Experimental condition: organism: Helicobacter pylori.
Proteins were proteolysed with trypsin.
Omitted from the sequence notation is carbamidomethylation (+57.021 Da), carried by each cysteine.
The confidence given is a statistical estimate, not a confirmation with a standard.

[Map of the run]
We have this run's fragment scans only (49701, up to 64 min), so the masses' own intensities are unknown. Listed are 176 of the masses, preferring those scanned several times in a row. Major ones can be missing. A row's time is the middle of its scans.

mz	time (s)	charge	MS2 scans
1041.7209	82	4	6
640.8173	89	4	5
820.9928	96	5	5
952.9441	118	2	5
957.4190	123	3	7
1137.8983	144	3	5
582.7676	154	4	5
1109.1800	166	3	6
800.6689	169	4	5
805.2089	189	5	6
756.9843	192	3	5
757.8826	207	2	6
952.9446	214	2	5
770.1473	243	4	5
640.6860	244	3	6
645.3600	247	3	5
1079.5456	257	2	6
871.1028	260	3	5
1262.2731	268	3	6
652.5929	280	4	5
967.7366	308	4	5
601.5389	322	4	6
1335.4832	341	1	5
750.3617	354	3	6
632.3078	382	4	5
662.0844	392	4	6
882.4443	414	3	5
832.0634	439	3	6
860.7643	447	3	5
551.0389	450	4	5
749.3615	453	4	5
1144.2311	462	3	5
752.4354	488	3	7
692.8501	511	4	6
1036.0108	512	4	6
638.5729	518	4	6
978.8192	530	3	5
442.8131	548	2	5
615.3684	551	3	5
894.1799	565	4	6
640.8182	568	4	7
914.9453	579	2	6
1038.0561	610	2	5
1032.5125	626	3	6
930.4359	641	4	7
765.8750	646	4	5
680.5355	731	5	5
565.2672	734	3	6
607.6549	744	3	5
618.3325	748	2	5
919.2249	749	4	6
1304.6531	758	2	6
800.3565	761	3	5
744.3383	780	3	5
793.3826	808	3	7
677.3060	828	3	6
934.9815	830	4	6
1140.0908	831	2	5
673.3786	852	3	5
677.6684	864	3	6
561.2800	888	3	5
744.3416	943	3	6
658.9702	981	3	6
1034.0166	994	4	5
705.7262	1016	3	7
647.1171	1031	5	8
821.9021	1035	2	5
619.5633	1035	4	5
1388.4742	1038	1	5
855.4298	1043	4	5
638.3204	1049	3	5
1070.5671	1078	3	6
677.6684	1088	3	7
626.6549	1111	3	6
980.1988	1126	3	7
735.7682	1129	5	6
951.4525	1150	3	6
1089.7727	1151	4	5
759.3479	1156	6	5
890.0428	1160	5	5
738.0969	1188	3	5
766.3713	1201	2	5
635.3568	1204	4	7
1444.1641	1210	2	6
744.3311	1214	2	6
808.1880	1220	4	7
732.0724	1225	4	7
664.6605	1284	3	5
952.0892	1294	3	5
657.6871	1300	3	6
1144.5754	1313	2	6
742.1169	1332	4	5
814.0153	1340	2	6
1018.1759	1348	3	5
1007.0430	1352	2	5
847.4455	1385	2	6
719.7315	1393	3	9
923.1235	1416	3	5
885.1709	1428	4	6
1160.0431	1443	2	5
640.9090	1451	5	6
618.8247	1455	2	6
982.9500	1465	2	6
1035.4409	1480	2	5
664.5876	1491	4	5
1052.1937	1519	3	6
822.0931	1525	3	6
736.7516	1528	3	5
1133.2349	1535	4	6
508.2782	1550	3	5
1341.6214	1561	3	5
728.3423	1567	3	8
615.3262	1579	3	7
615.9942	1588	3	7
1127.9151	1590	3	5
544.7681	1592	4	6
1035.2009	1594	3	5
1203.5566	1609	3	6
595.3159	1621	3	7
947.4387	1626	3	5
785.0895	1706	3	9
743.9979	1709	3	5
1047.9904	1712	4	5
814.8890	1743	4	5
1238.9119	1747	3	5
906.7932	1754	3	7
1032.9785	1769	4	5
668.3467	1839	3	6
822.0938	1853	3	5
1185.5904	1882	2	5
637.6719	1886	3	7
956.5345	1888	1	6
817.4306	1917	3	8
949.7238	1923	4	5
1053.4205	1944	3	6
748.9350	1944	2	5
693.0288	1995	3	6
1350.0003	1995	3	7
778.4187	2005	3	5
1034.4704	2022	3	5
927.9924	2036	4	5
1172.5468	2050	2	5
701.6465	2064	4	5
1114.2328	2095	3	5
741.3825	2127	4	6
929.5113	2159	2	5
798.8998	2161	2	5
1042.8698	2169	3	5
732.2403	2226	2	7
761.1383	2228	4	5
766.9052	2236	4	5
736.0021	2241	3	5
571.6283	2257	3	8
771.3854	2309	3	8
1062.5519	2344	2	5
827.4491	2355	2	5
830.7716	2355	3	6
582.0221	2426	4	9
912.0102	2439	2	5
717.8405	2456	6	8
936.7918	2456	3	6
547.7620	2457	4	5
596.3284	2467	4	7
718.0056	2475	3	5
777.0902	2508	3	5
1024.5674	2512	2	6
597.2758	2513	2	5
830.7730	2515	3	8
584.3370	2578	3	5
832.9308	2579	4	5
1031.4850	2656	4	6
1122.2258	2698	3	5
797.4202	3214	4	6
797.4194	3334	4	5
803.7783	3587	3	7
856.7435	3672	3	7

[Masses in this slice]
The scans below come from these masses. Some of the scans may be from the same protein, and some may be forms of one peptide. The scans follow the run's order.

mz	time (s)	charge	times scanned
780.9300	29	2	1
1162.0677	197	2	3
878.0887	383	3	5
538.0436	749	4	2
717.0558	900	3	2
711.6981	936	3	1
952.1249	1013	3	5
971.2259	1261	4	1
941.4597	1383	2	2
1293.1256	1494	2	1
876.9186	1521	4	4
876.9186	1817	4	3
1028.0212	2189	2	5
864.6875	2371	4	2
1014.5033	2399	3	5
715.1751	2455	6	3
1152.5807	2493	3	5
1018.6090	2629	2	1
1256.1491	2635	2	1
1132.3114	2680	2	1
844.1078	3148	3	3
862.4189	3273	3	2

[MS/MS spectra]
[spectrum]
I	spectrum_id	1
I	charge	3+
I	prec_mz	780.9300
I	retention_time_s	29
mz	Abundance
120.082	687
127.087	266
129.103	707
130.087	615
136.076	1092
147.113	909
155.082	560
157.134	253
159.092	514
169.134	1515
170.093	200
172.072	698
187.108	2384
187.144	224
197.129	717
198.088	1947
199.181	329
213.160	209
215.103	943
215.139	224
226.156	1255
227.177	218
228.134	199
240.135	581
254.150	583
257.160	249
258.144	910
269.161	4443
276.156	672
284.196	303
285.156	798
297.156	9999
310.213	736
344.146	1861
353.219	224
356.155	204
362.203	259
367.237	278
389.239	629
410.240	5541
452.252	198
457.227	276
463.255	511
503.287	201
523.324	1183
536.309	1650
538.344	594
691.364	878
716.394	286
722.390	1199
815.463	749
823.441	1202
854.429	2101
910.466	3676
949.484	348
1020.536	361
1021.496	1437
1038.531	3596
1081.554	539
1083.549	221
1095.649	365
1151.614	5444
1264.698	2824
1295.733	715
Interpretation: none found

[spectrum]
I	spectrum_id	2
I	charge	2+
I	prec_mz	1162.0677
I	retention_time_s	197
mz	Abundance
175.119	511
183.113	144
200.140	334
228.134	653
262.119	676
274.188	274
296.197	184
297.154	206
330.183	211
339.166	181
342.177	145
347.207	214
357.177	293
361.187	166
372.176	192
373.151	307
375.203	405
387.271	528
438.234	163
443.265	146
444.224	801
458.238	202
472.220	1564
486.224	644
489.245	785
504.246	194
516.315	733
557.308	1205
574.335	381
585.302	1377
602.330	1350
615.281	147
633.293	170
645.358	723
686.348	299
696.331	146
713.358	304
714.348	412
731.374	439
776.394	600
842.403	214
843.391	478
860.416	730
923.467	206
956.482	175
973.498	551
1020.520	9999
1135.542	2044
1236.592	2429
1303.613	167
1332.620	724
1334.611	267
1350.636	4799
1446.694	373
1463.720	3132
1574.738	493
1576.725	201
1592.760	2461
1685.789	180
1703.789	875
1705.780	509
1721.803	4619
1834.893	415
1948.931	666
Interpretation: AGVFNIEELNTDPFMEELVR 0.99
From: Saccharopine dehydrogenase family protein (F7218_02925, A0A0M0MVJ3)
Interpreted peaks:
175.12: y1
274.19: y2
387.27: y3
516.32: y4
645.36: y5
776.39: y6
923.47: y7
1020.52: y8
1135.54: y9
1236.59: y10
1350.64: y11
1463.72: y12
1592.76: y13
1721.80: y14
1834.89: y15
1948.93: y16
228.13: b3
375.20: b4
489.25: b5
602.33: b6
731.37: b7
860.42: b8
973.50: b9
1303.61: b12
1332.62: y11-H2O
1446.69: y12-NH3
1703.79: y14-H2O
472.22: b5-NH3
585.30: b6-NH3
713.36: b7-H2O
714.35: b7-NH3
842.40: b8-H2O
843.39: b8-NH3
200.14: a3
347.21: a4
574.34: a6
262.12: FN internal
339.17: NIE-H2O internal
357.18: NIE internal
361.19: VFN internal
372.18: IEE internal
504.25: FNIE internal

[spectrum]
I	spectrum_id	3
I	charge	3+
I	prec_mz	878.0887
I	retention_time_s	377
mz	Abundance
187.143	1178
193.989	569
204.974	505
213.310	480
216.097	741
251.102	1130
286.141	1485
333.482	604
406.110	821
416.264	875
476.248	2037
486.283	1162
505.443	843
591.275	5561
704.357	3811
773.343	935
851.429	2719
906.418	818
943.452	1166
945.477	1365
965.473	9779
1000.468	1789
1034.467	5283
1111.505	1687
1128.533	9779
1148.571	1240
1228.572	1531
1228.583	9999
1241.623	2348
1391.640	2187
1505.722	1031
Interpretation: MNNHLYGLGIDYLYNFIDNSQK 0.99
From: Hop family outer membrane protein HopJ/HopK (hopJ, A0A7K1P273)
Interpreted peaks:
476.25: y4
591.28: y5
704.36: y6
851.43: y7
965.47: y8
1128.53: y9
1241.62: y10
773.34: b6
943.45: b8
1000.47: b9
1228.58: b11
1391.64: b12
1111.51: y9-NH3
216.10: SQ internal
286.14: GID internal

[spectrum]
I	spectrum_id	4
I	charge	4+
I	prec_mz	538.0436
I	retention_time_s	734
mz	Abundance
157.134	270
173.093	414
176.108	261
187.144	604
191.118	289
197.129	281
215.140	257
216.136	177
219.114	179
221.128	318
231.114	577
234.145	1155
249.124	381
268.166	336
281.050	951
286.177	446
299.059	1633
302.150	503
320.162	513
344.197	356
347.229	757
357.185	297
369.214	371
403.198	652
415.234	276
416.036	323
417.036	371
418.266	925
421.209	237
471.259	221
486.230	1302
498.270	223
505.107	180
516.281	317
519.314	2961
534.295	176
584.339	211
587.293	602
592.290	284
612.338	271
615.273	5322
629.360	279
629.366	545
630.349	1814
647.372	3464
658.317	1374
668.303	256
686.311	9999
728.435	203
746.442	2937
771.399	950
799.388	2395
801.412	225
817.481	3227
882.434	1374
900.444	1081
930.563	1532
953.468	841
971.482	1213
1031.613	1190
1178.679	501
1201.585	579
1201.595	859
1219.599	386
Interpretation: unidentified

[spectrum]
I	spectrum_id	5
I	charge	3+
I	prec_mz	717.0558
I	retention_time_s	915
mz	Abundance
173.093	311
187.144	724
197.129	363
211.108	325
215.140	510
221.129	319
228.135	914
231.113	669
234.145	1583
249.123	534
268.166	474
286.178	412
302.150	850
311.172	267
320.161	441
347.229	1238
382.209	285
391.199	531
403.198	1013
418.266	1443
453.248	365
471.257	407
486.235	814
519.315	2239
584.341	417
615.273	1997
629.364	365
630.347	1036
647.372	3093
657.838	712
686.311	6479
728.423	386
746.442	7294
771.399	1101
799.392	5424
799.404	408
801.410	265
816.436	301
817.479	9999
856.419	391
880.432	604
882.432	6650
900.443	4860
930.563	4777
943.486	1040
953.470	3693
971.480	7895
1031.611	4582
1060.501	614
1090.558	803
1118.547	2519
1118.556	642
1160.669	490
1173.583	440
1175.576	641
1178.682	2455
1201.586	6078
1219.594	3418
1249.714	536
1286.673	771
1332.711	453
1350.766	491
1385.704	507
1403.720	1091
Interpretation: unknown

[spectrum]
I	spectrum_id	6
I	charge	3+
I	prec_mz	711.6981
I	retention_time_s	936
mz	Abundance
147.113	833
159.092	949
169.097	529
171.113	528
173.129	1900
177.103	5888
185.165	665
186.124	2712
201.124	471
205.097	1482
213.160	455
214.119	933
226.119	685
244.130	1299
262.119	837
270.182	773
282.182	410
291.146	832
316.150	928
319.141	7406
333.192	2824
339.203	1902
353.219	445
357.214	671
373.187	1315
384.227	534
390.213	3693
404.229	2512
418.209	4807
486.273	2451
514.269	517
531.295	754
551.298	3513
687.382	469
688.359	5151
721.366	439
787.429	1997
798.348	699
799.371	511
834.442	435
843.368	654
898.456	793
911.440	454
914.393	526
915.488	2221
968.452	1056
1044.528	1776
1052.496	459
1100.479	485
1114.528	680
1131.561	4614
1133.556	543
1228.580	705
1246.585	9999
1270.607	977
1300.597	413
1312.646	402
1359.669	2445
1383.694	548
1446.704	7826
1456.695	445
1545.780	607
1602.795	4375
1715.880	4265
Interpretation: GFNVIGVSIDSEQVHFAWK 0.99
From: 26 kDa antigen (F7218_02555, Q93SI8)
Interpreted peaks:
147.11: y1
333.19: y2
404.23: y3
551.30: y4
688.36: y5
787.43: y6
915.49: y7
1044.53: y8
1131.56: y9
1246.59: y10
1359.67: y11
1446.70: y12
1545.78: y13
1602.80: y14
1715.88: y15
205.10: b2
319.14: b3
418.21: b4
531.30: b5
687.38: b7
898.46: y7-NH3
1114.53: y9-NH3
1228.58: y10-H2O
514.27: b5-NH3
177.10: a2
291.15: a3
390.21: a4
171.11: IG internal
173.13: SI-CO internal
185.17: VI-CO internal
186.12: NV-CO internal
201.12: SI internal
213.16: VI internal
214.12: NV internal
226.12: GVS-H2O internal
244.13: GVS internal
262.12: FN internal
270.18: VIG internal
316.15: SID internal
357.21: IGVS internal
384.23: NVIG internal
159.09: W immonium

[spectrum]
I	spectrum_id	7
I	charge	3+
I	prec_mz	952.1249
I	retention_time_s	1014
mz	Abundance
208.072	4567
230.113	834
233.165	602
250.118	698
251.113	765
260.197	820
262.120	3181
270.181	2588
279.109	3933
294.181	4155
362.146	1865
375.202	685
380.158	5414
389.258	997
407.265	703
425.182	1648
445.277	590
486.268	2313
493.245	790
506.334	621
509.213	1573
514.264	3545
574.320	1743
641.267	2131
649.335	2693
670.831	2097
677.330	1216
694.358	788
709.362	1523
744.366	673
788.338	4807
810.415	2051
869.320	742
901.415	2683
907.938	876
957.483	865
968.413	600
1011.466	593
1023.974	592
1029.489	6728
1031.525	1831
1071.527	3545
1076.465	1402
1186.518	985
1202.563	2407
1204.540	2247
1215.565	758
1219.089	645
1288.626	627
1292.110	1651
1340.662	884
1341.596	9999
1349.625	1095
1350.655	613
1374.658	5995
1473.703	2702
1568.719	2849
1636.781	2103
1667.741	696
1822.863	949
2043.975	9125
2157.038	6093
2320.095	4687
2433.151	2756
Interpretation: VAIAHHLDDAVESFFMNFTYNGSLR 0.90
From: tRNA 2-thiocytidine(32) synthetase TtcA (F7218_05600, A0A0L0Q1R1)
Interpreted peaks:
709.36: y6
810.42: y7
957.48: y8
1071.53: y9
1202.56: y10
1349.63: y11
1340.66: b13-H2O
670.83: b13-H2O 2+
744.37: b14-H2O 2+
Likely also present: VGIFNYITQFVNIHQEEEDENALK, charge 3, m/z 950.80; its peaks: y2 260.20, b3 270.18, y4 445.28, y5 574.32, b6 694.36, y10 1204.54, y11 1341.60, y13 1568.72, y17 2043.98, y18 2157.04

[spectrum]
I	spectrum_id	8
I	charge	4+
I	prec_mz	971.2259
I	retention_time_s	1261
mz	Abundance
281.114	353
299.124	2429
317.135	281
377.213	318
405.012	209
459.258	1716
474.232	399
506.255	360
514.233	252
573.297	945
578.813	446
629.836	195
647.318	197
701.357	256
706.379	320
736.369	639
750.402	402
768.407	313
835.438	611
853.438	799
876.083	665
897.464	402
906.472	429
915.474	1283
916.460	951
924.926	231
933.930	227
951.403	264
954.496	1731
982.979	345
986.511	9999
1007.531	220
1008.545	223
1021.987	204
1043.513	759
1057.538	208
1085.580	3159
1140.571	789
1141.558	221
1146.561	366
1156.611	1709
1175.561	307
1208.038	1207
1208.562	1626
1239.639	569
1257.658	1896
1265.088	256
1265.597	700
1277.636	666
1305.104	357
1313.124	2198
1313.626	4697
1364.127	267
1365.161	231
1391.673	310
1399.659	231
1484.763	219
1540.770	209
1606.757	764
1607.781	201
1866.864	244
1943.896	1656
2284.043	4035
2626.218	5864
Interpretation: LHPIYGSFAVATPIMGDFVQMTNNHWTFSIETTR 0.99
From: Glucokinase (glk, O25731)
Interpreted peaks:
377.21: y3
506.26: y4
706.38: y6
853.44: y7
954.50: y8
1140.57: y9
1277.64: y10
1391.67: y11
1606.76: y13
982.98: y16 2+
2284.04: y19
1208.04: y20 2+
1313.12: y22 2+
768.41: b7
915.47: b8
986.51: b9
1085.58: b10
1156.61: b11
578.81: b11 2+
1257.66: b12
835.44: y7-H2O
924.93: y15-NH3 2+
750.40: b7-H2O
897.46: b8-H2O
1239.64: b12-H2O
514.23: PIMGD internal
1313.63: y22 2+ iso1

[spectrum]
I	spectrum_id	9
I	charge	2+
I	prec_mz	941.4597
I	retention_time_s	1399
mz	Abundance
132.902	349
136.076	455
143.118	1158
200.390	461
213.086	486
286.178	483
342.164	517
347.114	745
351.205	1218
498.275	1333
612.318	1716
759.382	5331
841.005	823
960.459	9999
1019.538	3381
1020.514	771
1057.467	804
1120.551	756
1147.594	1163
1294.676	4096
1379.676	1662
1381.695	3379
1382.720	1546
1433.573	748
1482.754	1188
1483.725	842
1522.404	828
Interpretation: AVDNTSFQFLFNFGFK 0.99
From: Outer membrane protein (F7218_01095, A0A7K1NYL6)
Interpreted peaks:
351.21: y3
498.28: y4
612.32: y5
759.38: y6
1019.54: y8
1147.59: y9
1294.68: y10
1381.70: y11
1482.75: y12
143.12: a2

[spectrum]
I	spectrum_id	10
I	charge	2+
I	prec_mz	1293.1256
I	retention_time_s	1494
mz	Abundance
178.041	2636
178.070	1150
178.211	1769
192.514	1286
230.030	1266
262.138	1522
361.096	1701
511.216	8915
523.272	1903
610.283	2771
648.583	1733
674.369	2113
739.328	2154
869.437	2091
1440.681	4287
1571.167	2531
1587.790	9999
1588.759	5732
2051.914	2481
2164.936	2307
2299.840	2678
Interpretation: QGNLDVELEFFQTNFEGEIIDK 0.60
From: 3-dehydroquinate dehydratase (aroQ, Q48255), if the peptide is right
Interpreted peaks:
262.14: y2
674.37: y6
1440.68: y12
1587.79: y13
869.44: b8
511.22: b5-NH3
610.28: b6-NH3
739.33: b7-NH3

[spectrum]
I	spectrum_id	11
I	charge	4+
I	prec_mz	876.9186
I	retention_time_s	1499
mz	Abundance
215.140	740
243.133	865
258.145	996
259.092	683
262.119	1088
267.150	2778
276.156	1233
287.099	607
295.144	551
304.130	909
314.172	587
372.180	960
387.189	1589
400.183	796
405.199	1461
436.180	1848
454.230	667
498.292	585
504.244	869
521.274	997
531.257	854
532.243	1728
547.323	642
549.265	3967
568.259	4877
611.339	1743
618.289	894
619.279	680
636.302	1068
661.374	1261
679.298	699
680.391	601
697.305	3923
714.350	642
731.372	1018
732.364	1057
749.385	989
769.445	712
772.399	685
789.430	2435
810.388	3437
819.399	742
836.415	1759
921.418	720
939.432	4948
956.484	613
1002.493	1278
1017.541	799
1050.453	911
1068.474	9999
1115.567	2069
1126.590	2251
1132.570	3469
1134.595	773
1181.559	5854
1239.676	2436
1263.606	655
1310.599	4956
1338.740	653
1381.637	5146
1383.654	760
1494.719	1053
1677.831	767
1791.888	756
Interpretation: FFNTAYVYHPYHWTPIGFMDDIQNWTLK 0.90
From: Zinc protease PqqE (pqqE, O25656)
Interpreted peaks:
547.32: y4
661.37: y5
789.43: y6
1017.54: y8
1132.57: y9
1263.61: y10
1677.83: y14
1181.56: y19 2+
295.14: b2
772.40: y6-NH3
267.15: a2
Likely also present: SSFNISLSPSLLAEIEEIEYEEK, charge 3, m/z 876.44; its peaks: y2 276.16, y3 405.20, b4 436.18, b5 549.27, y4 568.26, b6 636.30, y5 697.31, b7 749.39, y6 810.39, b8 836.42, y7 939.43, y8 1068.47, y10 1310.60, y11 1381.64, y12 1494.72, y15 1791.89

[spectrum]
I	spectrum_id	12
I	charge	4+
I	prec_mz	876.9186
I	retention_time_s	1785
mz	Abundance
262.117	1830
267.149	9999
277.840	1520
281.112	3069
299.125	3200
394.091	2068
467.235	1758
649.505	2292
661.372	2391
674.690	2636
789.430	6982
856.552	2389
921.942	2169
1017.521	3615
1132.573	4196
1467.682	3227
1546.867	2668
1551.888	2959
Same precursor as scan 11, but 5 min later. Recurring here: that scan's y5, y6 and y9.
Interpretation: FFNTAYVYHPYHWTPIGFMDDIQNWTLK 0.60
From: Zinc protease PqqE (pqqE, O25656), if the peptide is right
Interpreted peaks:
661.37: y5
789.43: y6
1132.57: y9
1467.68: y12
267.15: a2

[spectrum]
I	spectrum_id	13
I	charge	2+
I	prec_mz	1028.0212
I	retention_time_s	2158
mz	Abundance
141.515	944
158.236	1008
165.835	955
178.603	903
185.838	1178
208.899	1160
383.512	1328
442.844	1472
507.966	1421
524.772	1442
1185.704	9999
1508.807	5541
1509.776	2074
Interpretation: GMMNICYPVISIESILSK 0.60
From: Flagellar motor switch protein FliM (AA973_02020, A0A1A9HC06), if the peptide is right
Interpreted peaks:
1185.70: y11
1508.81: y13

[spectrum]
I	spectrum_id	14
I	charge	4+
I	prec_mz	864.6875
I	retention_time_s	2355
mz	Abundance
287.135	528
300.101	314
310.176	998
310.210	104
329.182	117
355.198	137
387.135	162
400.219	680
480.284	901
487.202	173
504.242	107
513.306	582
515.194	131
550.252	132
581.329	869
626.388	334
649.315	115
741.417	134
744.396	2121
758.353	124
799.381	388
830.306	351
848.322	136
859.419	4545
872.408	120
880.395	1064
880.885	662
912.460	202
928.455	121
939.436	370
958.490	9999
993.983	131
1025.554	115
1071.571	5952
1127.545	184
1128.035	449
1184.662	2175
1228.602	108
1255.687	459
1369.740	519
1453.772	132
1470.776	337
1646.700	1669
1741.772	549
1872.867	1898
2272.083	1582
Interpretation: EGMSQSNNPSKEELDLIITNALIVDYTGIYK 0.99
From: Urease subunit beta (ureB, P69996)
Interpreted peaks:
310.18: y2
480.28: y4
581.33: y5
744.40: y6
859.42: y7
958.49: y8
1071.57: y9
1184.66: y10
1255.69: y11
1369.74: y12
1470.78: y13
848.32: b8
1646.70: b15
880.40: b16 2+
1872.87: b17
2272.08: b21
1453.77: y13-NH3
300.10: b3-H2O
387.14: b4-H2O
515.19: b5-H2O
830.31: b8-H2O
1741.77: b16-H2O
1127.55: b21-H2O 2+
1128.04: b21-NH3 2+
287.14: TNA internal
329.18: ITN internal
400.22: ITNA internal
487.20: EELD internal

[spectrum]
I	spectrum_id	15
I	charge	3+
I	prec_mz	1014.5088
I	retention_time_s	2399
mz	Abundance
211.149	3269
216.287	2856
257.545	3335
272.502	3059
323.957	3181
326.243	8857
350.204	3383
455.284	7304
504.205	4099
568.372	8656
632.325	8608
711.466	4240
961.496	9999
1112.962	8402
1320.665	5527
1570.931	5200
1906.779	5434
Interpretation: no peptide assigned

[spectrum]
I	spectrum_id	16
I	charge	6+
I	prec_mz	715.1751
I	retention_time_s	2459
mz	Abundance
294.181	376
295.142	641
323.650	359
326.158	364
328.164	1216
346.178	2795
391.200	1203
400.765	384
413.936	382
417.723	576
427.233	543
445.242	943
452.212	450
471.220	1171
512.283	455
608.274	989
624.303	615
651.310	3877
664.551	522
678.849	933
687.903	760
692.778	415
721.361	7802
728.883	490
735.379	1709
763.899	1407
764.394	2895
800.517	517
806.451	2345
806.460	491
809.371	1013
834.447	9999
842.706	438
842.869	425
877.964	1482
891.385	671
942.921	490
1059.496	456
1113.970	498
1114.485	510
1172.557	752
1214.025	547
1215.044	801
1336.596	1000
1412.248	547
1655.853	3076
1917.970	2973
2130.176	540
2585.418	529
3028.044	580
Interpretation: VAGEHNILPASTNPTIPFTVNTEAEHMDM(ox)LMVCHHLDK 0.20 / VAGEHNILPASTNPTIPFTVNTEAEHMDMLM(ox)VCHHLDK 0.20 / VAGEHNILPASTNPTIPFTVNTEAEHM(ox)DMLMVCHHLDK 0.15
From: Urease subunit beta (ureB, P69996), if the peptide is right
Interpreted peaks (best match):
512.28: y4
809.37: y6
1113.97: y18 2+
1214.03: y20 2+
608.27: b6
721.36: b7
834.45: b8
417.72: b8 2+
806.45: a8
328.16: PFT-H2O internal
346.18: PFT internal
445.24: PFTV internal
471.22: PASTN internal

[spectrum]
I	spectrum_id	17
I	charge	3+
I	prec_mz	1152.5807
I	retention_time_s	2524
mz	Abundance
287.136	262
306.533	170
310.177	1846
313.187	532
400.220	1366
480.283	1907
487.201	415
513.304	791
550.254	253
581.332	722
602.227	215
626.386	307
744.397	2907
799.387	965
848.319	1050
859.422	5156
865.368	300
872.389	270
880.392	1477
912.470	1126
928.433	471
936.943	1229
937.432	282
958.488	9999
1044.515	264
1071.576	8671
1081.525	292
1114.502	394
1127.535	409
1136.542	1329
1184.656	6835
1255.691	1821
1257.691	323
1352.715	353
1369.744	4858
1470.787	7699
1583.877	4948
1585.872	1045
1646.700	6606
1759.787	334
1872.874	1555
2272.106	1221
Same neutral mass as scan 14, at another charge, but 3 min later. Shared peaks include that scan's y6, y7, y8, y9, y10, y11, y12 and y13.
Interpretation: EGMSQSNNPSKEELDLIITNALIVDYTGIYK 0.99
From: Urease subunit beta (ureB, P69996)
Interpreted peaks:
310.18: y2
480.28: y4
581.33: y5
744.40: y6
859.42: y7
958.49: y8
1071.58: y9
1184.66: y10
1255.69: y11
1369.74: y12
1470.79: y13
1583.88: y14
848.32: b8
1646.70: b15
1759.79: b16
880.39: b16 2+
1872.87: b17
936.94: b17 2+
2272.11: b21
1136.54: b21 2+
1352.72: y12-NH3
602.23: b6-H2O
928.43: b17-NH3 2+
1127.54: b21-H2O 2+
287.14: TNA internal
313.19: PSK internal
400.22: ITNA internal
487.20: EELD internal

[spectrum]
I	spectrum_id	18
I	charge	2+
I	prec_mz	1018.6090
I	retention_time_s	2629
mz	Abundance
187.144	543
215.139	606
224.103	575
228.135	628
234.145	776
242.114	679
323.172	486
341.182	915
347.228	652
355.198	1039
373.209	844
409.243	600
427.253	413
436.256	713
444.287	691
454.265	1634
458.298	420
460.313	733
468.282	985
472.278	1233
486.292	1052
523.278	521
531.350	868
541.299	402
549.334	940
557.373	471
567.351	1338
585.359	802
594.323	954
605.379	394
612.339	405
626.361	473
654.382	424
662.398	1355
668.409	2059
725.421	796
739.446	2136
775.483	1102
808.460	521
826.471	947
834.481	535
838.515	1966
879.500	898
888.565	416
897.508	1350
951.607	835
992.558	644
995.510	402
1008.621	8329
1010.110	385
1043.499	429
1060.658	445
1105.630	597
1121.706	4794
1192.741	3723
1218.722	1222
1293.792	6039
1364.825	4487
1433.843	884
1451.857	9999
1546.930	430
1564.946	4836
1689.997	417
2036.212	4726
Interpretation: VGTTLLSATAIGIVAHALLSK 0.99
From: Ni/Fe hydrogenase (B0X69_07715, A0A2A6UHE7)
Interpreted peaks:
234.15: y2
347.23: y3
460.31: y4
531.35: y5
668.41: y6
739.45: y7
838.52: y8
951.61: y9
1008.62: y10
1121.71: y11
1192.74: y12
1293.79: y13
1364.83: y14
1451.86: y15
1564.95: y16
472.28: b5
585.36: b6
1690.00: b18
1433.84: y15-H2O
1546.93: y16-H2O
341.18: b4-H2O
454.27: b5-H2O
567.35: b6-H2O
654.38: b7-H2O
725.42: b8-H2O
826.47: b9-H2O
897.51: b10-H2O
2036.21: parent
187.14: TL-CO internal
215.14: TL internal
373.21: GTTL internal

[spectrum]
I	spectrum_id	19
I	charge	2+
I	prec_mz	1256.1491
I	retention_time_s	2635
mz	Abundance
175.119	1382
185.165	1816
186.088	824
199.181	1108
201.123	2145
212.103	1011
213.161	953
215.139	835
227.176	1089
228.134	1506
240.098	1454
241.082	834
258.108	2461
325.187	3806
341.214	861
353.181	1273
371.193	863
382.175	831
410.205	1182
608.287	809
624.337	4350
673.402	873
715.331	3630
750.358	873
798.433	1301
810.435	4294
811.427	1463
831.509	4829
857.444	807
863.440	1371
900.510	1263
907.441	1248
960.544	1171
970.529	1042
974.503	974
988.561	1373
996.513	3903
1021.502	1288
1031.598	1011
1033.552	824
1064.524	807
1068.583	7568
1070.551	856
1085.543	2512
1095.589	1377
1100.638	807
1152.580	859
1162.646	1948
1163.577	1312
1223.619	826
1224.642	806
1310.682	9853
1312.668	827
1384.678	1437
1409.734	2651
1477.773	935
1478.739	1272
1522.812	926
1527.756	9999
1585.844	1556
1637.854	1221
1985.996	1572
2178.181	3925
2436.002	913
Interpretation: EQIGVNSFNLVSQVWSVYNSLK 0.90
From: Hop family outer membrane protein HopL (hopL, A0A7K1P0T8)
Interpreted peaks:
624.34: y5
810.44: y7
996.51: y8
1095.59: y9
1223.62: y10
1310.68: y11
1409.73: y12
1522.81: y13
258.11: b2
371.19: b3
1033.55: y18-H2O 2+
240.10: b2-H2O
241.08: b2-NH3
353.18: b3-H2O
410.21: b4-H2O
1085.54: b10-NH3

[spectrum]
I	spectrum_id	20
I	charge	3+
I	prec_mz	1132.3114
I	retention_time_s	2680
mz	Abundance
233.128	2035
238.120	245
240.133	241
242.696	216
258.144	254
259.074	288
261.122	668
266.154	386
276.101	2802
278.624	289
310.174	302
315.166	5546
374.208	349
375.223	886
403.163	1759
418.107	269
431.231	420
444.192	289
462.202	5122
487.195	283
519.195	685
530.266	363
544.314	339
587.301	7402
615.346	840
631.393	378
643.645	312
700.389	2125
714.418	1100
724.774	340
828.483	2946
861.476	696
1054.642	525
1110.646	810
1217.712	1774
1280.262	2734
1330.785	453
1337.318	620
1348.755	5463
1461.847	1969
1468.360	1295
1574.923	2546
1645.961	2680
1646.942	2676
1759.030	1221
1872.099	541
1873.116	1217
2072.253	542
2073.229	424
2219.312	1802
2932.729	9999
Interpretation: SVQM(ox)PYLGLAVFSLLLALIMYLLKLPDVEK as its M+1 isotope 0.90
Interpreted peaks:
375.22: y3
587.30: y5
700.39: y6
828.48: y7
1054.64: y9
1217.71: y10
1348.76: y11
1461.85: y12
1574.92: y13
1645.96: y14
1759.03: y15
2072.25: y18
2219.31: y19
1280.26: y23 2+
2932.73: y26
315.17: b3
462.20: b4
258.14: y2-H2O
444.19: b4-H2O
1110.65: parent-CH4SO 3+
233.13: PY-CO internal
261.12: PY internal
276.10: QM(ox) internal
374.21: PYL internal
431.23: PYLG internal
544.31: PYLGL internal
615.35: PYLGLA internal

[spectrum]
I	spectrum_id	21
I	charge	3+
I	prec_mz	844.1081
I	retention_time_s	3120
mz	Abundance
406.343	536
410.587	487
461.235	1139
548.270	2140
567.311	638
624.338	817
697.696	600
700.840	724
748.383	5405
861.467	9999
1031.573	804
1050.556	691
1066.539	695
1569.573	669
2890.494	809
Interpretation: GVPQIEVTFDIDANGILTVSAQDK 0.90
From: Chaperone protein DnaK (dnaK, P55994)
Interpreted peaks:
461.24: y4
548.27: y5
748.38: y7
861.47: y8
1031.57: y10
624.34: b6
1066.54: y20-NH3 2+
567.31: PQIEV internal

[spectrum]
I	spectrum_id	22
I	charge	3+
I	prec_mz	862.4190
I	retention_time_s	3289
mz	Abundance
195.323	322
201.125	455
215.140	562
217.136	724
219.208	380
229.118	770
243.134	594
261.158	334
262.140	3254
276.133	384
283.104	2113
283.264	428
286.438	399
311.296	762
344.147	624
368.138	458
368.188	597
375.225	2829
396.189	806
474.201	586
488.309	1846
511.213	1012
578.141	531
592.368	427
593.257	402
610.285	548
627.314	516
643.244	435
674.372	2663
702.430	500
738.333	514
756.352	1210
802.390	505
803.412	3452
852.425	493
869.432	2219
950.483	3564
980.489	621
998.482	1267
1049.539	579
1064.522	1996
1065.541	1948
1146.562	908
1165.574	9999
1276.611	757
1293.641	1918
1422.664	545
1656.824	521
Interpretation: QGNLDVELEFFQTNFEGEIIDK 0.99
From: 3-dehydroquinate dehydratase (aroQ, Q48255)
Interpreted peaks:
262.14: y2
375.23: y3
488.31: y4
674.37: y6
803.41: y7
950.48: y8
1064.52: y9
1165.57: y10
1293.64: y11
627.31: b6
756.35: b7
869.43: b8
998.48: b9
1276.61: y11-NH3
283.10: b3-NH3
396.19: b4-NH3
511.21: b5-NH3
610.29: b6-NH3
738.33: b7-H2O
852.43: b8-NH3
201.13: LD-CO internal
215.14: EL-CO internal
229.12: LD internal
243.13: EL internal
276.13: FQ internal
344.15: DVE internal

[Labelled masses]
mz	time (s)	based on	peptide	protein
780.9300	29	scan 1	unknown	-
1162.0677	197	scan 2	AGVFNIEELNTDPFMEELVR	Saccharopine dehydrogenase family protein (A0A0M0MVJ3)
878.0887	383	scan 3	MNNHLYGLGIDYLYNFIDNSQK	hopJ
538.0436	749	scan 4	unknown	-
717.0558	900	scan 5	unknown	-
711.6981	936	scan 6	GFNVIGVSIDSEQVHFAWK	26 kDa antigen (Q93SI8)
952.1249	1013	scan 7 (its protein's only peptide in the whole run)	VAIAHHLDDAVESFFMNFTYNGSLR	tRNA 2-thiocytidine(32) synthetase TtcA (A0A0L0Q1R1) (rests on one peptide)
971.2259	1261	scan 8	LHPIYGSFAVATPIMGDFVQMTNNHWTFSIETTR	glk
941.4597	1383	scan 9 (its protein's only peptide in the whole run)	AVDNTSFQFLFNFGFK	Outer membrane protein (A0A7K1NYL6) (rests on one peptide)
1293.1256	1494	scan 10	QGNLDVELEFFQTNFEGEIIDK (uncertain)	aroQ, if the peptide is right
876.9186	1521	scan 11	FFNTAYVYHPYHWTPIGFMDDIQNWTLK	pqqE
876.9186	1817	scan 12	FFNTAYVYHPYHWTPIGFMDDIQNWTLK (uncertain)	pqqE, if the peptide is right
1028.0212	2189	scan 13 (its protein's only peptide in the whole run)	GMMNICYPVISIESILSK (uncertain)	Flagellar motor switch protein FliM (A0A1A9HC06), if the peptide is right (rests on one peptide)
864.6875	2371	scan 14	EGMSQSNNPSKEELDLIITNALIVDYTGIYK	ureB
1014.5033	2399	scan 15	unknown	-
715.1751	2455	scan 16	VAGEHNILPASTNPTIPFTVNTEAEHMDM(ox)LMVCHHLDK (only a guess)	ureB, if the peptide is right
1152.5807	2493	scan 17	EGMSQSNNPSKEELDLIITNALIVDYTGIYK	ureB
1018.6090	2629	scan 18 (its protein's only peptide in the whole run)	VGTTLLSATAIGIVAHALLSK	Ni/Fe hydrogenase (A0A2A6UHE7) (rests on one peptide)
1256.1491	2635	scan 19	EQIGVNSFNLVSQVWSVYNSLK	hopL
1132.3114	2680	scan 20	SVQM(ox)PYLGLAVFSLLLALIMYLLKLPDVEK as its M+1 isotope	-
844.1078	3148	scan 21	GVPQIEVTFDIDANGILTVSAQDK	dnaK
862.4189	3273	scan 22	QGNLDVELEFFQTNFEGEIIDK	aroQ